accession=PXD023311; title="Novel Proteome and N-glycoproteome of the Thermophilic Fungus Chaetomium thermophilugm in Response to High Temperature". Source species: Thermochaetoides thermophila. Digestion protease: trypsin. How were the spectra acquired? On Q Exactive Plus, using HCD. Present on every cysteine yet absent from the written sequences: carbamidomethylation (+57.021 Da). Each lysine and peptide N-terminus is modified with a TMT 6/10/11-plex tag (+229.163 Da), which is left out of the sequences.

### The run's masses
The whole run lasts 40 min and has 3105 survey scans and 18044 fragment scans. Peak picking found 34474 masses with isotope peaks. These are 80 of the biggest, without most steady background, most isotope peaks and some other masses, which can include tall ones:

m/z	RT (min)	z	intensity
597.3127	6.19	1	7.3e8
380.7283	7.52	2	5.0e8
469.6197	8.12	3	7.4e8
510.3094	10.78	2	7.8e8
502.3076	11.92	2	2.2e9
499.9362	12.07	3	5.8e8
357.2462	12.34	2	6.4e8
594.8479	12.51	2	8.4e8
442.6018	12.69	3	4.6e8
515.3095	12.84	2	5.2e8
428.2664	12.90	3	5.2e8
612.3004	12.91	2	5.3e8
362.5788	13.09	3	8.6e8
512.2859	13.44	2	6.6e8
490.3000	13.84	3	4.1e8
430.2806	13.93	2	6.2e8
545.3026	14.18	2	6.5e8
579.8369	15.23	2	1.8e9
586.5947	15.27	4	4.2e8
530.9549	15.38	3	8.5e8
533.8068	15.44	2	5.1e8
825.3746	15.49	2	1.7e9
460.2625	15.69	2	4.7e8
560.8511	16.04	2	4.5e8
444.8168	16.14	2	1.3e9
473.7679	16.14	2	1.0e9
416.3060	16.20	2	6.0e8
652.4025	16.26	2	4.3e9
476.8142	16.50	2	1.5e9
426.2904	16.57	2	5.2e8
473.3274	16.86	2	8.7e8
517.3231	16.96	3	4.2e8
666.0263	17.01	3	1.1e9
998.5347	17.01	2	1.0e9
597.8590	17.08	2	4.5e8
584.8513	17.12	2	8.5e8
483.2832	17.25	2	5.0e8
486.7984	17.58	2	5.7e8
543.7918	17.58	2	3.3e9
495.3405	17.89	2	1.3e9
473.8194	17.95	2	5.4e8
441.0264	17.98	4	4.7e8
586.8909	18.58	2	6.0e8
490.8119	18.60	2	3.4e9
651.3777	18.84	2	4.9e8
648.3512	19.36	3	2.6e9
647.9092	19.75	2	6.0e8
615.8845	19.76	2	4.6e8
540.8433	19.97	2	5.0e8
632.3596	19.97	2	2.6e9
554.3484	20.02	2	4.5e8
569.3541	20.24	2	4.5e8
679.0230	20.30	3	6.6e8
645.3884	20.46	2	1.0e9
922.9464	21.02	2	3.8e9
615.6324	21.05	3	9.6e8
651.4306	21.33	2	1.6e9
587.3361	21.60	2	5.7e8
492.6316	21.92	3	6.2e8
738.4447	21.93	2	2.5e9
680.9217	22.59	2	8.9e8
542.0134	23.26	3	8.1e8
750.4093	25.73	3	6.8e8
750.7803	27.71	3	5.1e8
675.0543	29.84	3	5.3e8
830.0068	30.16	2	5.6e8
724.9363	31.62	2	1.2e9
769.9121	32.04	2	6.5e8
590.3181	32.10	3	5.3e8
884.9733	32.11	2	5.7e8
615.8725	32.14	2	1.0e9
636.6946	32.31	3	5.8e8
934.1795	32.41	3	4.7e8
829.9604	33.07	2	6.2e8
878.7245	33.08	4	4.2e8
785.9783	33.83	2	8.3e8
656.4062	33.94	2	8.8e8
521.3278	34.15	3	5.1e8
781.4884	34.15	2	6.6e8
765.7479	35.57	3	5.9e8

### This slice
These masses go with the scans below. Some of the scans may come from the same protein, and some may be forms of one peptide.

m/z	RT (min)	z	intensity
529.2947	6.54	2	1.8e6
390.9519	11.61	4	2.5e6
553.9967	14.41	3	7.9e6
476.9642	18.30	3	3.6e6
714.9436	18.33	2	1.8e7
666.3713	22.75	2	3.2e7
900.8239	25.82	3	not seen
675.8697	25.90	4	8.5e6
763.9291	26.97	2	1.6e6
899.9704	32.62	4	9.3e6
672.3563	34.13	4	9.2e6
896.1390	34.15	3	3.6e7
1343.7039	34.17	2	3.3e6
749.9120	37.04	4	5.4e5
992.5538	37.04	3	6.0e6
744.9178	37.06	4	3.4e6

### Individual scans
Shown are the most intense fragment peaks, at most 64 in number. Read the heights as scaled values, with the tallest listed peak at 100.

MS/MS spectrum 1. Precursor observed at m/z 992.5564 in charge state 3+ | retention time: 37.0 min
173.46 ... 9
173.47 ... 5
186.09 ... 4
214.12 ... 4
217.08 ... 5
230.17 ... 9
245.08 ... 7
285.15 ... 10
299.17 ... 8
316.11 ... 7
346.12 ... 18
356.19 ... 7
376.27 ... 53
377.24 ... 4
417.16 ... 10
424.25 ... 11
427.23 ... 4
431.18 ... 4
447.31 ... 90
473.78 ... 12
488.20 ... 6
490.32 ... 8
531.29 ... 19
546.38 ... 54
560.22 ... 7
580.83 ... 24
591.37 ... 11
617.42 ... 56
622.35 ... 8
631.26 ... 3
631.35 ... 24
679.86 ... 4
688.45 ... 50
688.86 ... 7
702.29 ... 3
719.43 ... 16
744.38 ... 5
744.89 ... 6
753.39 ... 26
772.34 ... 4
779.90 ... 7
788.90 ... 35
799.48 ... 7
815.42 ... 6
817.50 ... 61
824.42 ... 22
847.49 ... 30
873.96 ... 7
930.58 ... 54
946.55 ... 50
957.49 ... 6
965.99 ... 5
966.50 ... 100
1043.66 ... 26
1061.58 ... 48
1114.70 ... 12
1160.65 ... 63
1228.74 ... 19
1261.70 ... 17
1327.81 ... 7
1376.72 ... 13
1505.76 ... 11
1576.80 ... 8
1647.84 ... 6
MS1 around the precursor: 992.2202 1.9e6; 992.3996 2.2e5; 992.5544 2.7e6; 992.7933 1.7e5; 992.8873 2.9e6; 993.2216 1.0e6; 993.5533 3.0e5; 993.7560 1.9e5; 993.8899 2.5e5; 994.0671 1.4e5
What each peak is: 376.27 -> y1, 447.31 -> y2, 546.38 -> y3, 617.42 -> y4, 688.45 -> y5, 817.50 -> y6, 930.58 -> y7, 1043.66 -> y8, 1114.70 -> y9, 1228.74 -> y10, 1327.81 -> y11, 377.24 -> b1, 490.32 -> b2, 591.37 -> b3, 719.43 -> b4, 847.49 -> b5, 946.55 -> b6, 1061.58 -> b7, 1160.65 -> b8, 1261.70 -> b9, 1376.72 -> b10, 1505.76 -> b11, 1576.80 -> b12, 1647.84 -> b13, 799.48 -> y6-H2O, 186.09 -> internal NA, 214.12 -> internal VN, 217.08 -> internal TD, 245.08 -> internal DE, 285.15 -> internal AVN, 299.17 -> internal NAL, 316.11 -> internal DEA, 346.12 -> internal TDE, 356.19 -> internal QQV, 417.16 -> internal TDEA, 431.18 -> internal DVTD, 230.17 -> cleaved tag
Rank 1: FLTQQVDVTDEAAVNALIEAAVAK with an M+1 precursor
Confidence: 0.99
Source protein: Short chain dehydrogenase-like protein (CTHT_0014840, G0S1U4, Chaetomium thermophilum)

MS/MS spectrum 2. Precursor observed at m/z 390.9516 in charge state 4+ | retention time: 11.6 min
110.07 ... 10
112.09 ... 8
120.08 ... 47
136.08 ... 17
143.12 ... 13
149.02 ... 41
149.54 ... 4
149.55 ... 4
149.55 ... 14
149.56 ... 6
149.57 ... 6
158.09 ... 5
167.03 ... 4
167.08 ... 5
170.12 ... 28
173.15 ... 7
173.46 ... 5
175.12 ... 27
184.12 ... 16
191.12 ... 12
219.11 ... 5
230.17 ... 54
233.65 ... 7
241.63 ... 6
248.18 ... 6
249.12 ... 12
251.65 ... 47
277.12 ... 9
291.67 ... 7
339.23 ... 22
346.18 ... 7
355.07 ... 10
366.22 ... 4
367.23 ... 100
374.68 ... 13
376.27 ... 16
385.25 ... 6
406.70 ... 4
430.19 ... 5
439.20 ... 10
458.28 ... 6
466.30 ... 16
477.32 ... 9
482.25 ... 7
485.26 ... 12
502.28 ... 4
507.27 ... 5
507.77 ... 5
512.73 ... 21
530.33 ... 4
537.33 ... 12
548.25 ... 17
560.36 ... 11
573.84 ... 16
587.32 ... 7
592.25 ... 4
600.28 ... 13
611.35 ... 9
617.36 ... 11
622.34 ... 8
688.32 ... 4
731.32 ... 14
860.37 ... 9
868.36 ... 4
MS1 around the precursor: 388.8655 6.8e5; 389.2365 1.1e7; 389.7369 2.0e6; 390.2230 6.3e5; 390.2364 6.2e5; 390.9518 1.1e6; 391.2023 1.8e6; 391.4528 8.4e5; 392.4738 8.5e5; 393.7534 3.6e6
What each peak is: 175.12 -> y1, 502.28 -> y4, 251.65 -> y4++, 374.68 -> y6++, 439.20 -> y7++, 512.73 -> y8++, 548.25 -> y9++, 367.23 -> b1, 184.12 -> b1++, 466.30 -> b2, 233.65 -> b2++, 537.33 -> b3, 158.09 -> y1-NH3, 485.26 -> y4-NH3, 600.28 -> y5-NH3, 731.32 -> y6-NH3, 860.37 -> y7-NH3, 430.19 -> y7-H2O++, 339.23 -> a1, 191.12 -> internal AF-CO, 219.11 -> internal AF, 249.12 -> internal FE-CO, 277.12 -> internal FE, 110.07 -> immonium H, 112.09 -> immonium R-NH3, 120.08 -> immonium F, 230.17 -> cleaved tag
Rank 1: HVAFEMDGNRR
Confidence: 0.99
Source protein: Chromatin modification-related protein (CTHT_0006750, G0RYH9, Chaetomium thermophilum)

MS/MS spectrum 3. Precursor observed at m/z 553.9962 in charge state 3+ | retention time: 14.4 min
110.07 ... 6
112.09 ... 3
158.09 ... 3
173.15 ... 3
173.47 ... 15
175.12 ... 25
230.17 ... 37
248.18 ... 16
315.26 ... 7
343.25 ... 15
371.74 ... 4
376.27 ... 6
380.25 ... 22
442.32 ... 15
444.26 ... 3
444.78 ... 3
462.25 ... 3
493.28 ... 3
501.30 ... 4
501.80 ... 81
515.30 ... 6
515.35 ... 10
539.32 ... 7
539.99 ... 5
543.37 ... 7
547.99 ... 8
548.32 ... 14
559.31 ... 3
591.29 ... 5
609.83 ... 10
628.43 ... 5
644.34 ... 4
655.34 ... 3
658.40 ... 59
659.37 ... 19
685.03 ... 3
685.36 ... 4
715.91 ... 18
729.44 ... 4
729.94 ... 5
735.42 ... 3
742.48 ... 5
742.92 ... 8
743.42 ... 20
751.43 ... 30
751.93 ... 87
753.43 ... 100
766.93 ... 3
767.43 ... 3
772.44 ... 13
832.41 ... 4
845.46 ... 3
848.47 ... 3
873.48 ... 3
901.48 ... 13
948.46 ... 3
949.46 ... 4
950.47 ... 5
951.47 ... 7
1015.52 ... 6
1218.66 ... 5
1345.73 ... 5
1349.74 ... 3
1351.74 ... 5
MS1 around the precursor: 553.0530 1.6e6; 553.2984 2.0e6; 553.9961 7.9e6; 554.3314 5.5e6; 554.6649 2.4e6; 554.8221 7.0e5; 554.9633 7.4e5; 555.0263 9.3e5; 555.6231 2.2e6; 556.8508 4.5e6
What each peak is: 175.12 -> y1, 380.25 -> y4++, 444.78 -> y5++, 501.80 -> y6++, 559.31 -> y7++, 1218.66 -> y8, 609.83 -> y8++, 659.37 -> y9++, 343.25 -> b1, 442.32 -> b2, 543.37 -> b3, 658.40 -> b4, 772.44 -> b5, 901.48 -> b6, 1015.52 -> b7, 158.09 -> y1-NH3, 515.35 -> y2-NH3, 628.43 -> y3-NH3, 742.48 -> y4-NH3, 371.74 -> y4-NH3++, 493.28 -> y6-NH3++, 315.26 -> a1, 873.48 -> a6, 547.99 -> parent-H2O+++, 548.32 -> parent-NH3+++, 112.09 -> immonium R-NH3, 230.17 -> cleaved tag
Rank 1: LVTDNENLKR
Confidence: 0.99
Source protein: SWI5-dependent HO expression protein 3 (CTHT_0073240, G0SHS9, Chaetomium thermophilum)

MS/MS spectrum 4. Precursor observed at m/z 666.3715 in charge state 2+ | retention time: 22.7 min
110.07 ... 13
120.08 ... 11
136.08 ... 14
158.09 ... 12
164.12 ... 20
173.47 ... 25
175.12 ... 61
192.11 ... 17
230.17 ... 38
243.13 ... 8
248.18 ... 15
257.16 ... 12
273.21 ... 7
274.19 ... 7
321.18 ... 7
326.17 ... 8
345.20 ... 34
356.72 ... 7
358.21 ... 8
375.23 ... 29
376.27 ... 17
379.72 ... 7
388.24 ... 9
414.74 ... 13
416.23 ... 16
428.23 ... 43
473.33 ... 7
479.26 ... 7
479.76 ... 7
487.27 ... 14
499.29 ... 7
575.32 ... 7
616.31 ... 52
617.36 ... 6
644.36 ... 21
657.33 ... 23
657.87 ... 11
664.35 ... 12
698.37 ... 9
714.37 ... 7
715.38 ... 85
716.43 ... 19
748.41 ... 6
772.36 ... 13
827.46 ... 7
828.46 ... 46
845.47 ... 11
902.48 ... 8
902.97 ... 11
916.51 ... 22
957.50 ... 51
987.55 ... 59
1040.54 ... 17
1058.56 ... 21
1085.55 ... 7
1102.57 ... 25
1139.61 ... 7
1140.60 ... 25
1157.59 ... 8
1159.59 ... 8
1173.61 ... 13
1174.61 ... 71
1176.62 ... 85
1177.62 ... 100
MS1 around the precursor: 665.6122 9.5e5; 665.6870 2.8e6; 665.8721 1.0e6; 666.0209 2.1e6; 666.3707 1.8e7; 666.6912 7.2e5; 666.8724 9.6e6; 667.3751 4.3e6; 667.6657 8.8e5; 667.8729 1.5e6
What each peak is: 175.12 -> y1, 274.19 -> y2, 375.23 -> y3, 617.36 -> y5, 716.43 -> y6, 845.47 -> y7, 916.51 -> y8, 987.55 -> y9, 345.20 -> b1, 416.23 -> b2, 487.27 -> b3, 616.31 -> b4, 715.38 -> b5, 828.46 -> b6, 957.50 -> b7, 1058.56 -> b8, 158.09 -> y1-NH3, 257.16 -> y2-NH3, 358.21 -> y3-NH3, 827.46 -> y7-H2O, 1040.54 -> b8-H2O, 1139.61 -> b9-H2O, 388.24 -> a2, 243.13 -> internal LE, 230.17 -> cleaved tag
Rank 1: DAAEVLETVR
Confidence: 0.99
Source protein: NEDD8-activating enzyme E1 regulatory subunit (CTHT_0033830, G0S5W2, Chaetomium thermophilum)

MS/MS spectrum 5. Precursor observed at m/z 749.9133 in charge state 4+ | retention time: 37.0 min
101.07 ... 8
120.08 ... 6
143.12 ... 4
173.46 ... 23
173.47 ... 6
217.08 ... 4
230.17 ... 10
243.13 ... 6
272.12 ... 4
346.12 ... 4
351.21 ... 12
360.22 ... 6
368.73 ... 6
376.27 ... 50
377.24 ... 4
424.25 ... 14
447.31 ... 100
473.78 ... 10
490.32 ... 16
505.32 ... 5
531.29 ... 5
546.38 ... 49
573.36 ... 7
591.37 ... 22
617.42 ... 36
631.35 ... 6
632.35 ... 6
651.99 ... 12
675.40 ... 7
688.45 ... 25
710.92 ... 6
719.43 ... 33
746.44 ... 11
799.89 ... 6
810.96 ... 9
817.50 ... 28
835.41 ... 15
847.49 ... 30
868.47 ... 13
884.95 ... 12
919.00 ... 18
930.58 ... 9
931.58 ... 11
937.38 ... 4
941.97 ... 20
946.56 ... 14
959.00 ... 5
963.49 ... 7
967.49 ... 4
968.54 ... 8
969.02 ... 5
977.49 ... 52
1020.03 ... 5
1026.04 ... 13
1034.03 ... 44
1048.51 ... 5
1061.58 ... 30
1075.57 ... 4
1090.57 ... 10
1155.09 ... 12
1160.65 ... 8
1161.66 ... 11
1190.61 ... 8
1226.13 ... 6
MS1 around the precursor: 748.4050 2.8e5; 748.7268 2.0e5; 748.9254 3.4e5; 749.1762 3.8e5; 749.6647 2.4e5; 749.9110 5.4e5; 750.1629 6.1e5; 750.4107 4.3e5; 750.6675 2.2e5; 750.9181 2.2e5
What each peak is: -
Rank 1: no confident match

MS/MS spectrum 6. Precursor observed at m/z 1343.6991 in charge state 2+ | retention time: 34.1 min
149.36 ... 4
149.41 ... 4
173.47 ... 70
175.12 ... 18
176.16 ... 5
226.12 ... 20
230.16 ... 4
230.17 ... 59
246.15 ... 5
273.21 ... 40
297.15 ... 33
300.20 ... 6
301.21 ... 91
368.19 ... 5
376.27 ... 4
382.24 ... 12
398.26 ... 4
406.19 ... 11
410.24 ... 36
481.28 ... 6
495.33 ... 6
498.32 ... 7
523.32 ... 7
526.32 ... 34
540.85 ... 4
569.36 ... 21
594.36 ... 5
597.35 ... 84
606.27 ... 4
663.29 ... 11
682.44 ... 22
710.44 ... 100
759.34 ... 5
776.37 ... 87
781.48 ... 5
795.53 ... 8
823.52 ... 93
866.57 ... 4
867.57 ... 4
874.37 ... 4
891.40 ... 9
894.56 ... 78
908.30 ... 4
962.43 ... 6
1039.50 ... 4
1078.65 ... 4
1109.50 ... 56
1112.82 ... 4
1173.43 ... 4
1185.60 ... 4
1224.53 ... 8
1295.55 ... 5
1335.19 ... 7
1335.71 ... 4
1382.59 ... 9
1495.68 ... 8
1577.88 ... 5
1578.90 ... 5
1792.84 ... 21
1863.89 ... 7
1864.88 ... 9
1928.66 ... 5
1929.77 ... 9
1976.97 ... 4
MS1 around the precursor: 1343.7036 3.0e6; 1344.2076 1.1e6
What each peak is: 175.12 -> y1, 246.15 -> y2, 406.19 -> y3, 606.27 -> y5, 663.29 -> y6, 776.37 -> y7, 891.40 -> y8, 962.43 -> y9, 1109.50 -> y10, 1224.53 -> y11, 1295.55 -> y12, 1382.59 -> y13, 1495.68 -> y14, 1792.84 -> y17, 1863.89 -> y18, 1976.97 -> y19, 301.21 -> b1, 398.26 -> b2, 526.32 -> b3, 597.35 -> b4, 710.44 -> b5, 823.52 -> b6, 894.56 -> b7, 1078.65 -> b9, 759.34 -> y7-NH3, 874.37 -> y8-NH3, 273.21 -> a1, 498.32 -> a3, 569.36 -> a4, 682.44 -> a5, 795.53 -> a6, 866.57 -> a7, 1335.19 -> parent-NH3++, 226.12 -> internal PQ, 297.15 -> internal PQA, 410.24 -> internal PQAI, 523.32 -> internal PQAII, 594.36 -> internal PQAIIA, 230.17 -> cleaved tag, 1864.88 -> y18 M+1
Rank 1: APQAIIAPSILSADFADLGAECAR
Confidence: 0.99
Source protein: Ribulose-phosphate 3-epimerase (CTHT_0003090, G0RZI6, Chaetomium thermophilum)

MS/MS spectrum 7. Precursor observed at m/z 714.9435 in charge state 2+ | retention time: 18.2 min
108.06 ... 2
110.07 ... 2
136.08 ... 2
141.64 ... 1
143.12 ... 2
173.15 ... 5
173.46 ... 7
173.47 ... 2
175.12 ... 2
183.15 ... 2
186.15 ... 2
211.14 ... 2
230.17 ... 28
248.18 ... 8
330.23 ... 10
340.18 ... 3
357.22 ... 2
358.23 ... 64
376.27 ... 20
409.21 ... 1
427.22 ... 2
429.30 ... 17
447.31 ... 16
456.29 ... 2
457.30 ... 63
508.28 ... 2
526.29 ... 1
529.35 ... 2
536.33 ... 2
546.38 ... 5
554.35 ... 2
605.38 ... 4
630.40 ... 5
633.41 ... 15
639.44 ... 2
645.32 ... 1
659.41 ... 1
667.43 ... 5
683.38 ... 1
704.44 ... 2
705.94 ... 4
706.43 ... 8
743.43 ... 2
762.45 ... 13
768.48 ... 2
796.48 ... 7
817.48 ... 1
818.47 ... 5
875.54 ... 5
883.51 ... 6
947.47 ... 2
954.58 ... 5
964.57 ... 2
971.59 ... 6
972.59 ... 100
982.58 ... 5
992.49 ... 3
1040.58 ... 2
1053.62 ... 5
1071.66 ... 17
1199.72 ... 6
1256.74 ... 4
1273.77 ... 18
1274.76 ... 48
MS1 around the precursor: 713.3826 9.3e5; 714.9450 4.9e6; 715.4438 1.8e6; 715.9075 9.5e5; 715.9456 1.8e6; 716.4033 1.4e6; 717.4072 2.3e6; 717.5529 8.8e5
What each peak is: 376.27 -> y1, 447.31 -> y2, 546.38 -> y3, 633.41 -> y4, 762.45 -> y5, 875.54 -> y6, 972.59 -> y7, 1071.66 -> y8, 536.33 -> y8++, 358.23 -> b1, 457.30 -> b2, 554.35 -> b3, 667.43 -> b4, 796.48 -> b5, 883.51 -> b6, 982.58 -> b7, 1053.62 -> b8, 529.35 -> y3-NH3, 954.58 -> y7-H2O, 964.57 -> b7-H2O, 330.23 -> a1, 429.30 -> a2, 639.44 -> a4, 768.48 -> a5, 705.94 -> parent-H2O++, 706.43 -> parent-NH3++, 183.15 -> internal PI-CO, 211.14 -> internal PI, 340.18 -> internal PIE, 427.22 -> internal PIES, 526.29 -> internal PIESV, 230.17 -> cleaved tag
Rank 1: QVPIESVAK
Confidence: 0.99
Source protein: Short chain dehydrogenase-like protein (CTHT_0014840, G0S1U4, Chaetomium thermophilum)

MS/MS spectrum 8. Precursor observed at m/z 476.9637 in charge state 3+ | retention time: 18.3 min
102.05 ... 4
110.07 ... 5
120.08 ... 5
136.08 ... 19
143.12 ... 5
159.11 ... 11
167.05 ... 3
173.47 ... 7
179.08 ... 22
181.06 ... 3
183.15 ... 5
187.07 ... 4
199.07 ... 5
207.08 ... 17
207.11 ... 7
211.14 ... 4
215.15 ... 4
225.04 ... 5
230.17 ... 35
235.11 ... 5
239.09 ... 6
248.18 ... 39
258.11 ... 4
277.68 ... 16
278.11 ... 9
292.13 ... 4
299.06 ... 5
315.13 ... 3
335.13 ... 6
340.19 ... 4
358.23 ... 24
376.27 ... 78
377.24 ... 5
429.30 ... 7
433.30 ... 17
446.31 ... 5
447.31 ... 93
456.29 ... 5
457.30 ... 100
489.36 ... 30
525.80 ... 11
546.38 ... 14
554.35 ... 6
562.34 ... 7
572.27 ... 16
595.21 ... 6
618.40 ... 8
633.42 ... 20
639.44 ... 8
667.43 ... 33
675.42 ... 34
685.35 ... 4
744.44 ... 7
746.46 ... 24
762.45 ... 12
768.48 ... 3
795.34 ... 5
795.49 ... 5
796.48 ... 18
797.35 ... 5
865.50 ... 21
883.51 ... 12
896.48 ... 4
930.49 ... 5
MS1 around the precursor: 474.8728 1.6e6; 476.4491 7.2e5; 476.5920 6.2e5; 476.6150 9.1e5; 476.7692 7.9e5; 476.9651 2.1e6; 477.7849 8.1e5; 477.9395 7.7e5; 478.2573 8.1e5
The same neutral mass as scan 7, in a different charge state and at about the same time. Recurring here: scan 7's b3, b4, b5, b6, y1, y2, y3 and y5.
What each peak is: 376.27 -> y1, 447.31 -> y2, 546.38 -> y3, 762.45 -> y5, 358.23 -> b1, 457.30 -> b2, 554.35 -> b3, 667.43 -> b4, 796.48 -> b5, 883.51 -> b6, 744.44 -> y5-H2O, 865.50 -> b6-H2O, 429.30 -> a2, 639.44 -> a4, 768.48 -> a5, 183.15 -> internal PI-CO, 211.14 -> internal PI, 340.19 -> internal PIE, 102.05 -> immonium E, 230.17 -> cleaved tag
Rank 1: QVPIESVAK
Confidence: 0.99
Source protein: Short chain dehydrogenase-like protein (CTHT_0014840, G0S1U4, Chaetomium thermophilum)

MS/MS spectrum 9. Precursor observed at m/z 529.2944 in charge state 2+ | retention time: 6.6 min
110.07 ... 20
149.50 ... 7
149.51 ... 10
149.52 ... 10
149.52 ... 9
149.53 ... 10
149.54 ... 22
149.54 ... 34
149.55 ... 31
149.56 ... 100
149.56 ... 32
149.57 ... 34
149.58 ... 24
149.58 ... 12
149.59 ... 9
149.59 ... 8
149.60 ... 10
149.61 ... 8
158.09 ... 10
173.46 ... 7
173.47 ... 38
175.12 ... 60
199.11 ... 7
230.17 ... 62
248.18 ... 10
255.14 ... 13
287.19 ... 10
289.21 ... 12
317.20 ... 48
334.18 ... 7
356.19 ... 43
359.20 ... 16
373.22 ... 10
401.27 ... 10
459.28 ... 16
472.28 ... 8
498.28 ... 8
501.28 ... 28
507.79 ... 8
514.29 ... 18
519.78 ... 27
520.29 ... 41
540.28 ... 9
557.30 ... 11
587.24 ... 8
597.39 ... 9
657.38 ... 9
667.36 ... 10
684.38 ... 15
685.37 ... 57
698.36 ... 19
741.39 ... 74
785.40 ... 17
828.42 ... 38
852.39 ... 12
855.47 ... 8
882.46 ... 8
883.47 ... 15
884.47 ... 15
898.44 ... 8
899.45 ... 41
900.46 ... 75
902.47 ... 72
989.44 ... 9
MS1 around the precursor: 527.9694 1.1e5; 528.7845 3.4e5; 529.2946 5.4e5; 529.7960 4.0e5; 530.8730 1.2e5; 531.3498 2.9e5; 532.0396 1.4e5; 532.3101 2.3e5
What each peak is: 175.12 -> y1, 373.22 -> y3, 557.30 -> y5, 741.39 -> y7, 317.20 -> b1, 501.28 -> b3, 685.37 -> b5, 883.47 -> b7, 158.09 -> y1-NH3, 356.19 -> y3-NH3, 540.28 -> y5-NH3, 667.36 -> b5-H2O, 289.21 -> a1, 657.38 -> a5, 855.47 -> a7, 520.29 -> parent-H2O++, 230.17 -> cleaved tag, 884.47 -> b7 M+1
Rank 1: SPSPSPTR
Confidence: 0.85
Source protein: SWI5-dependent HO expression protein 3 (CTHT_0073240, G0SHS9, Chaetomium thermophilum)

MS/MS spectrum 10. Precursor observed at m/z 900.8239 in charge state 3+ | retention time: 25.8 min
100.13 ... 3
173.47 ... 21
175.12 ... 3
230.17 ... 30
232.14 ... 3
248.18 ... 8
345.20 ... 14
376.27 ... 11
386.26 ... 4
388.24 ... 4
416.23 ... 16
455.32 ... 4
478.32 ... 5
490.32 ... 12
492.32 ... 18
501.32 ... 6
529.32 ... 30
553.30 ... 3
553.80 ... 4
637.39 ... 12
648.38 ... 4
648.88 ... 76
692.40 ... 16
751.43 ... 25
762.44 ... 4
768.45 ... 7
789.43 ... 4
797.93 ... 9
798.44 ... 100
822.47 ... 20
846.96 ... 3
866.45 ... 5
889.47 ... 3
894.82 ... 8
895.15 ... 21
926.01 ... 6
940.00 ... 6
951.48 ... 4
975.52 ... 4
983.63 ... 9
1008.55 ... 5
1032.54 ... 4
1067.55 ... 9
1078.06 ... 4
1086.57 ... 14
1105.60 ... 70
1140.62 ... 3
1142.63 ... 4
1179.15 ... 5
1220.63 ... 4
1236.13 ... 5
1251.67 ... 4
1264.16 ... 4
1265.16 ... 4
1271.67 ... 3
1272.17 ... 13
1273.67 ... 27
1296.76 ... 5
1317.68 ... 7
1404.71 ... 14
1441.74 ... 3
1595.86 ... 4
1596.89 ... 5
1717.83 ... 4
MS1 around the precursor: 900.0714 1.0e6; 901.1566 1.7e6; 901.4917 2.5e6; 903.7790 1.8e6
What each peak is: 376.27 -> y1, 490.32 -> y2, 637.39 -> y3, 751.43 -> y4, 822.47 -> y5, 1008.55 -> y6, 1105.60 -> y7, 553.30 -> y7++, 1220.63 -> y8, 1317.68 -> y9, 1404.71 -> y10, 1717.83 -> y13, 1086.57 -> y15++, 345.20 -> b1, 416.23 -> b2, 529.32 -> b3, 983.63 -> b5, 492.32 -> b5++, 1296.76 -> b8, 648.88 -> b8++, 692.40 -> b9++, 1595.86 -> b11, 798.44 -> b11++, 846.96 -> b12++, 940.00 -> b13++, 975.52 -> b14++, 1032.54 -> b15++, 1078.06 -> y15-NH3++, 789.43 -> b11-H2O++, 388.24 -> a2, 501.32 -> a3, 894.82 -> parent-H2O+++, 895.15 -> parent-NH3+++, 455.32 -> internal PK, 768.45 -> internal PKPTD, 230.17 -> cleaved tag, 553.80 -> y7++ M+1
Rank 1: DALPKPTDSPDPWANFNK
Confidence: 0.99
Source protein: Xylulose kinase (CTHT_0022560, G0S4E8, Chaetomium thermophilum)

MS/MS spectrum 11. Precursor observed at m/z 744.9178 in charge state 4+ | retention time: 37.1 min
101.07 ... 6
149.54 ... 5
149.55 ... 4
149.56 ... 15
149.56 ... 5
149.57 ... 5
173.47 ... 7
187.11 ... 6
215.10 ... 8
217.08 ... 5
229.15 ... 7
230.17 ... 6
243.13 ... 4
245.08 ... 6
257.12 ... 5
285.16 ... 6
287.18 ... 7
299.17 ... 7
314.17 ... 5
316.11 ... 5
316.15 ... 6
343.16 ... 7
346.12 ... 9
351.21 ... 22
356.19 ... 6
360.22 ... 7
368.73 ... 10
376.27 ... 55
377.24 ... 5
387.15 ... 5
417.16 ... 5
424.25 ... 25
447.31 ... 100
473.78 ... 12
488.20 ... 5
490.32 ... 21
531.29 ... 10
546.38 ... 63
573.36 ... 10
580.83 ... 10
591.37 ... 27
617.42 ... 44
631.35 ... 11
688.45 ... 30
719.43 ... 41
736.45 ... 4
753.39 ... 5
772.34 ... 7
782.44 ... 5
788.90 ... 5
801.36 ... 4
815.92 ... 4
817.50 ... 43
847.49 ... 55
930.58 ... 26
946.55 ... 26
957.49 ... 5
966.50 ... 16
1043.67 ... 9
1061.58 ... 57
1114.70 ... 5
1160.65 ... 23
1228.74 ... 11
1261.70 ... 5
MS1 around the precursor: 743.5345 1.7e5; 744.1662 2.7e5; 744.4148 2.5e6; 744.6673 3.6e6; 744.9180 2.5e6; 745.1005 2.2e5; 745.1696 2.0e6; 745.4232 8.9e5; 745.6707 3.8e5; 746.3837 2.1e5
What each peak is: 376.27 -> y1, 447.31 -> y2, 546.38 -> y3, 617.42 -> y4, 688.45 -> y5, 817.50 -> y6, 930.58 -> y7, 1043.67 -> y8, 1114.70 -> y9, 1228.74 -> y10, 377.24 -> b1, 490.32 -> b2, 591.37 -> b3, 719.43 -> b4, 847.49 -> b5, 946.55 -> b6, 1061.58 -> b7, 1160.65 -> b8, 1261.70 -> b9, 573.36 -> b3-H2O, 187.11 -> internal VD-CO, 215.10 -> internal VD, 217.08 -> internal TD, 243.13 -> internal IE, 245.08 -> internal DE, 257.12 -> internal QQ, 285.16 -> internal AVN, 299.17 -> internal NAL, 314.17 -> internal VDV, 316.11 -> internal DEA, 316.15 -> internal DVT, 343.16 -> internal QVD, 346.12 -> internal TDE, 356.19 -> internal QQV, 387.15 -> internal DEAA, 417.16 -> internal TDEA, 101.07 -> immonium Q, 230.17 -> cleaved tag
Rank 1: FLTQQVDVTDEAAVNALIEAAVAK with an M+2 precursor
Confidence: 0.99
Source protein: Short chain dehydrogenase-like protein (CTHT_0014840, G0S1U4, Chaetomium thermophilum)

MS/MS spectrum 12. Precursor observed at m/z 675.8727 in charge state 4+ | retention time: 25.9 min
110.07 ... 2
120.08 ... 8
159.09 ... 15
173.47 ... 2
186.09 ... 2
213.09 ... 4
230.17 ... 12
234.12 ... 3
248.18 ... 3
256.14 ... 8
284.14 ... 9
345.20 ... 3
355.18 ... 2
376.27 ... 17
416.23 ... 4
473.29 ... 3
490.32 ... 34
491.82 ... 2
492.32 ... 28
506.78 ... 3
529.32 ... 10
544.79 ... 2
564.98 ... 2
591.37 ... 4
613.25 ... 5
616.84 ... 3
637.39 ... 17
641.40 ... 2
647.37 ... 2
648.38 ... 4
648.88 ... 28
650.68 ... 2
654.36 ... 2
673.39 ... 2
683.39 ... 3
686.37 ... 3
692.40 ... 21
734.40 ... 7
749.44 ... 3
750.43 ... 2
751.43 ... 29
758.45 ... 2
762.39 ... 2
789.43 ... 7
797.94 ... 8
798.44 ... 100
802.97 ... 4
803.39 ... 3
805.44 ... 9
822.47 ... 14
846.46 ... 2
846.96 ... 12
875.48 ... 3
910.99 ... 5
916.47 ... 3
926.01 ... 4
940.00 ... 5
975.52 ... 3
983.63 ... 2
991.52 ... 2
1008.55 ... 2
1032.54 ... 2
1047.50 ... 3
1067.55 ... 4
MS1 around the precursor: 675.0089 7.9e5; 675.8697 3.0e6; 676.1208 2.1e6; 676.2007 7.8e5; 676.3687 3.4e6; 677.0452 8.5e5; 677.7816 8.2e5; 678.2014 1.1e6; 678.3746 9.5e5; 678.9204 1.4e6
Same neutral mass as scan 10, in a different charge state and at about the same time. The peaks in common include scan 10's b14++, b15++, y1, y2, y3, y4, y5 and y6.
What each peak is: 376.27 -> y1, 490.32 -> y2, 637.39 -> y3, 751.43 -> y4, 822.47 -> y5, 1008.55 -> y6, 345.20 -> b1, 416.23 -> b2, 529.32 -> b3, 983.63 -> b5, 492.32 -> b5++, 591.37 -> b7++, 648.88 -> b8++, 692.40 -> b9++, 798.44 -> b11++, 846.96 -> b12++, 940.00 -> b13++, 975.52 -> b14++, 1032.54 -> b15++, 473.29 -> y2-NH3, 734.40 -> y4-NH3, 805.44 -> y5-NH3, 991.52 -> y6-NH3, 544.79 -> y7-NH3++, 683.39 -> b9-H2O++, 789.43 -> b11-H2O++, 186.09 -> internal AN, 213.09 -> internal PD, 256.14 -> internal PW-CO, 284.14 -> internal PW, 355.18 -> internal PWA, 613.25 -> internal PTDSPD, 120.08 -> immonium F, 159.09 -> immonium W, 230.17 -> cleaved tag
Rank 1: DALPKPTDSPDPWANFNK
Confidence: 0.90
Source protein: Xylulose kinase (CTHT_0022560, G0S4E8, Chaetomium thermophilum)

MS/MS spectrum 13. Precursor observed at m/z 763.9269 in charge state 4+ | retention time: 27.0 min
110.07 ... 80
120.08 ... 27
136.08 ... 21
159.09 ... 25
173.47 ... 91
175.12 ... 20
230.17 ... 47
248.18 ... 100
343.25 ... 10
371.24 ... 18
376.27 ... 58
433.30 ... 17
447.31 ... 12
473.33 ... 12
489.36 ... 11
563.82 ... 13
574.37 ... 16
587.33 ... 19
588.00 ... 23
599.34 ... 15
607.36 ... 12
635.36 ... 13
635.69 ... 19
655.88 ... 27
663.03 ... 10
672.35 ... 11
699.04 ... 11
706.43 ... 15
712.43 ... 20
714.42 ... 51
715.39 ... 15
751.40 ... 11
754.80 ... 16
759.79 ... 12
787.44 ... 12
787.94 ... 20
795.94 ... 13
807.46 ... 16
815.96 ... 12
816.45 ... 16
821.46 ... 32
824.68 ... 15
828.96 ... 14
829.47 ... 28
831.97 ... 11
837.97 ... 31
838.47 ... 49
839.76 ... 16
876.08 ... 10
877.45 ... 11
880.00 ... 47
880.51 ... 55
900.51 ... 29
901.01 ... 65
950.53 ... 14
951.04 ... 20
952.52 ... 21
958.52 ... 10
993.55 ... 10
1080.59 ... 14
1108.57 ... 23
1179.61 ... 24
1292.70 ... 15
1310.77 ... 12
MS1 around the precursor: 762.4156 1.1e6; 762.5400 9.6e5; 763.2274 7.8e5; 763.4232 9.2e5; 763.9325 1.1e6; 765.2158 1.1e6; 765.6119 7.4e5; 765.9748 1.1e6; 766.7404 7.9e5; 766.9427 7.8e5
What each peak is: 175.12 -> y1, 371.24 -> y3, 563.82 -> y8++, 599.34 -> y9++, 1310.77 -> y10, 655.88 -> y10++, 712.43 -> y11++, 880.00 -> y14++, 343.25 -> b1, 607.36 -> b3, 706.43 -> b4, 821.46 -> b5, 993.55 -> b7, 1108.57 -> b8, 1179.61 -> b9, 1292.70 -> b10, 110.07 -> immonium H, 136.08 -> immonium Y, 230.17 -> cleaved tag, 880.51 -> y14++ M+1
Rank 1: LTYVDTADALPTHILAAPDKDVPR with an M+2 precursor
Confidence: 0.99
Source protein: RING-type domain-containing protein (CTHT_0064260, G0SEM3, Chaetomium thermophilum)

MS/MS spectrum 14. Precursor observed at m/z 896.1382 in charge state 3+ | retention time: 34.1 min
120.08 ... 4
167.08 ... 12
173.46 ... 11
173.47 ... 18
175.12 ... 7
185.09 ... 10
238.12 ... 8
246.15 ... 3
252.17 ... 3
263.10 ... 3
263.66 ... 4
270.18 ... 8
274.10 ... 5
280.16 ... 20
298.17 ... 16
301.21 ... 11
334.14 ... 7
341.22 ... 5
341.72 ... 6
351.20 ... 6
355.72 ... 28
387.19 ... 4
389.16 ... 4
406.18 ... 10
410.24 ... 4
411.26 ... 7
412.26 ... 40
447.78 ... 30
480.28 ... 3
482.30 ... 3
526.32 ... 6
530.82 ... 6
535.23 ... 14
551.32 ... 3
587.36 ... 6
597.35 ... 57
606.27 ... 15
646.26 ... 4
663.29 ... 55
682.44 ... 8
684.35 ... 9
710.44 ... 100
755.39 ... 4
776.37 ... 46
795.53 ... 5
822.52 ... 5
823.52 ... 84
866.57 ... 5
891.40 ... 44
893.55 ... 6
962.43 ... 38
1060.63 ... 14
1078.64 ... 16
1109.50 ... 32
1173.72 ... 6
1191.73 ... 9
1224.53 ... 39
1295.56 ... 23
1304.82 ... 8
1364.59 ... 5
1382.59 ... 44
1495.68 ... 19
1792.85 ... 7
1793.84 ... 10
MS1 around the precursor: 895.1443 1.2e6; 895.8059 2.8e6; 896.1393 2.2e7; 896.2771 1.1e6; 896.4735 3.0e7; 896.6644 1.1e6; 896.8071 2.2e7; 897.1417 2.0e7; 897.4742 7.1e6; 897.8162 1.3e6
The same neutral mass as scan 6, in a different charge state and at about the same time. Shared peaks include scan 6's y8, y9, y10, y11, y12, y13, y14 and y17.
What each peak is: 175.12 -> y1, 246.15 -> y2, 406.18 -> y3, 535.23 -> y4, 606.27 -> y5, 663.29 -> y6, 776.37 -> y7, 891.40 -> y8, 962.43 -> y9, 1109.50 -> y10, 1224.53 -> y11, 1295.56 -> y12, 1382.59 -> y13, 1495.68 -> y14, 1792.85 -> y17, 301.21 -> b1, 526.32 -> b3, 597.35 -> b4, 710.44 -> b5, 823.52 -> b6, 1078.64 -> b9, 1191.73 -> b10, 1304.82 -> b11, 389.16 -> y3-NH3, 646.26 -> y6-NH3, 1364.59 -> y13-H2O, 1060.63 -> b9-H2O, 1173.72 -> b10-H2O, 682.44 -> a5, 795.53 -> a6, 167.08 -> internal PS-H2O, 185.09 -> internal PS, 263.10 -> internal DF, 274.10 -> internal SAD, 280.16 -> internal PSI-H2O, 298.17 -> internal PSI, 334.14 -> internal ADF, 387.19 -> internal LSAD, 410.24 -> internal PQAI, 411.26 -> internal PSIL, 120.08 -> immonium F, 1793.84 -> y17 M+1
Rank 1: APQAIIAPSILSADFADLGAECAR
Confidence: 0.99
Source protein: Ribulose-phosphate 3-epimerase (CTHT_0003090, G0RZI6, Chaetomium thermophilum)

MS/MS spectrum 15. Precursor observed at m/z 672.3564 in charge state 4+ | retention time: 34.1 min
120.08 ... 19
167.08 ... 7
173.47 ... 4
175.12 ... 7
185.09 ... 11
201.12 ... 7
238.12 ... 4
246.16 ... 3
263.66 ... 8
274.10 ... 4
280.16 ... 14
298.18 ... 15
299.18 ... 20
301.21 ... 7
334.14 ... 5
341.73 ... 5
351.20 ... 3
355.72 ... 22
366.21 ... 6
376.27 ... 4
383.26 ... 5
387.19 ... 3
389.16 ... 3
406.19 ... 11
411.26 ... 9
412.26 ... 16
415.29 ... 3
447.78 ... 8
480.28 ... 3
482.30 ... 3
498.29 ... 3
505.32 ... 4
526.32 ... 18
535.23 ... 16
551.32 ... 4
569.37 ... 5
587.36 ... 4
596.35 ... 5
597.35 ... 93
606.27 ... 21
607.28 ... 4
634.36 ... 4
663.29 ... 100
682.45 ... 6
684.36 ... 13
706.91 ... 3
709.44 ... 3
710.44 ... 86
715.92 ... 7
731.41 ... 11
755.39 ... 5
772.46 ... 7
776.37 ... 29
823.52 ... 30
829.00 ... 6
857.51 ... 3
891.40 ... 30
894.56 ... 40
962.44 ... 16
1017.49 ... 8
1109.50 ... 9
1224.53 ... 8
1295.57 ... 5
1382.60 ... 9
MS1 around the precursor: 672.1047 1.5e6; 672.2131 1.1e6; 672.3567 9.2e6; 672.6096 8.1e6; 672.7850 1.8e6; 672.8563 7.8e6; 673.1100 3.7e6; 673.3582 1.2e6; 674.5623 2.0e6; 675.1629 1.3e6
The same neutral mass as scan 14, at another charge and at about the same time. The peaks in common include that scan's y6, y7, y8, y9, y10, y11, y12 and y13.
What each peak is: 175.12 -> y1, 246.16 -> y2, 406.19 -> y3, 535.23 -> y4, 606.27 -> y5, 663.29 -> y6, 776.37 -> y7, 891.40 -> y8, 962.44 -> y9, 1109.50 -> y10, 1224.53 -> y11, 1295.57 -> y12, 1382.60 -> y13, 301.21 -> b1, 526.32 -> b3, 597.35 -> b4, 710.44 -> b5, 823.52 -> b6, 894.56 -> b7, 389.16 -> y3-NH3, 682.45 -> a5, 167.08 -> internal PS-H2O, 185.09 -> internal PS, 201.12 -> internal SI, 274.10 -> internal SAD, 280.16 -> internal PSI-H2O, 298.18 -> internal PSI, 334.14 -> internal ADF, 387.19 -> internal LSAD, 411.26 -> internal PSIL, 498.29 -> internal PSILS, 120.08 -> immonium F
Rank 1: APQAIIAPSILSADFADLGAECAR
Confidence: 0.99
Source protein: Ribulose-phosphate 3-epimerase (CTHT_0003090, G0RZI6, Chaetomium thermophilum)

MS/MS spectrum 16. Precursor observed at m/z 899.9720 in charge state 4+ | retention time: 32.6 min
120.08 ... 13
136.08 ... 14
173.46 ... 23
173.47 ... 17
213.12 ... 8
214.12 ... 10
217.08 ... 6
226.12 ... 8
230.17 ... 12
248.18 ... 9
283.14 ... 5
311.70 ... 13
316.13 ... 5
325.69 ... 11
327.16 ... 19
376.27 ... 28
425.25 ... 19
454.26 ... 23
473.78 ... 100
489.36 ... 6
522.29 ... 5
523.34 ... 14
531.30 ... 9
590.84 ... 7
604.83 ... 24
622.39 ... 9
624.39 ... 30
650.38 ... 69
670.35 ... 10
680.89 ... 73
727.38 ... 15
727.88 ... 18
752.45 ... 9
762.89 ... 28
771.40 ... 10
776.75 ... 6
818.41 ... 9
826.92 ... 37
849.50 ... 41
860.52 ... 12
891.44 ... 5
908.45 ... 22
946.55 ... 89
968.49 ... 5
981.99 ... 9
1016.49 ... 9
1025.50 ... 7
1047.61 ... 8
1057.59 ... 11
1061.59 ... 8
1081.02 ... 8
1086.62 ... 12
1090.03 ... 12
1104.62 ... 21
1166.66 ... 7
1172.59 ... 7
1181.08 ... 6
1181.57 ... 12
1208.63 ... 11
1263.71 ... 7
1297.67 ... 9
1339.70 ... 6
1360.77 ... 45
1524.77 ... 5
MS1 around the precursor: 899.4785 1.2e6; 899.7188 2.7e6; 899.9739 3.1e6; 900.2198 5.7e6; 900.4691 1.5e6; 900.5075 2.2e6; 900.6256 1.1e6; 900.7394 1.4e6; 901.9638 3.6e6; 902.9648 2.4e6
What each peak is: -
Rank 1: not identified

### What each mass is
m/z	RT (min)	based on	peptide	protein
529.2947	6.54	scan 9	SPSPSPTR	SWI5-dependent HO expression protein 3 (G0SHS9)
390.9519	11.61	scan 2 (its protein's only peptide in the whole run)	HVAFEMDGNRR	Chromatin modification-related protein (G0RYH9) (rests on one peptide)
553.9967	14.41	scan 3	LVTDNENLKR	SWI5-dependent HO expression protein 3 (G0SHS9)
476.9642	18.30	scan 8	QVPIESVAK	Short chain dehydrogenase-like protein (G0S1U4)
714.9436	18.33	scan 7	QVPIESVAK	Short chain dehydrogenase-like protein (G0S1U4)
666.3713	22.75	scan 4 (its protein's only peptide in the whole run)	DAAEVLETVR	NEDD8-activating enzyme E1 regulatory subunit (G0S5W2) (rests on one peptide)
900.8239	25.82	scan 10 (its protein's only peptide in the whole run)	DALPKPTDSPDPWANFNK	Xylulose kinase (G0S4E8) (rests on one peptide)
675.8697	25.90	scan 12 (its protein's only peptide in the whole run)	DALPKPTDSPDPWANFNK	Xylulose kinase (G0S4E8) (rests on one peptide)
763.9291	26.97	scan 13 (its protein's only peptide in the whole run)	LTYVDTADALPTHILAAPDKDVPR with an M+2 precursor	RING-type domain-containing protein (G0SEM3) (rests on one peptide)
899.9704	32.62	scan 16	not assigned	-
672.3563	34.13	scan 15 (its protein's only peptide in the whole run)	APQAIIAPSILSADFADLGAECAR	Ribulose-phosphate 3-epimerase (G0RZI6) (rests on one peptide)
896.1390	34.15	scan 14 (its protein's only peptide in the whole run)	APQAIIAPSILSADFADLGAECAR	Ribulose-phosphate 3-epimerase (G0RZI6) (rests on one peptide)
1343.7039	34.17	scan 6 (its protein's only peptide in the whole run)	APQAIIAPSILSADFADLGAECAR	Ribulose-phosphate 3-epimerase (G0RZI6) (rests on one peptide)
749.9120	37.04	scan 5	not assigned	-
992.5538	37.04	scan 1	FLTQQVDVTDEAAVNALIEAAVAK with an M+1 precursor	Short chain dehydrogenase-like protein (G0S1U4)
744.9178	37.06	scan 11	FLTQQVDVTDEAAVNALIEAAVAK with an M+2 precursor	Short chain dehydrogenase-like protein (G0S1U4)

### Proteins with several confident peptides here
- Scans 1, 7, 8 and 11: 2 peptides of Short chain dehydrogenase-like protein (CTHT_0014840, G0S1U4, Chaetomium thermophilum). These scans cover residues 58-81 and 224-232 of its 260 residues.
- Scans 3 and 9: 2 peptides of SWI5-dependent HO expression protein 3 (CTHT_0073240, G0SHS9, Chaetomium thermophilum). These scans cover residues 28-35 and 303-312 of its 536 residues.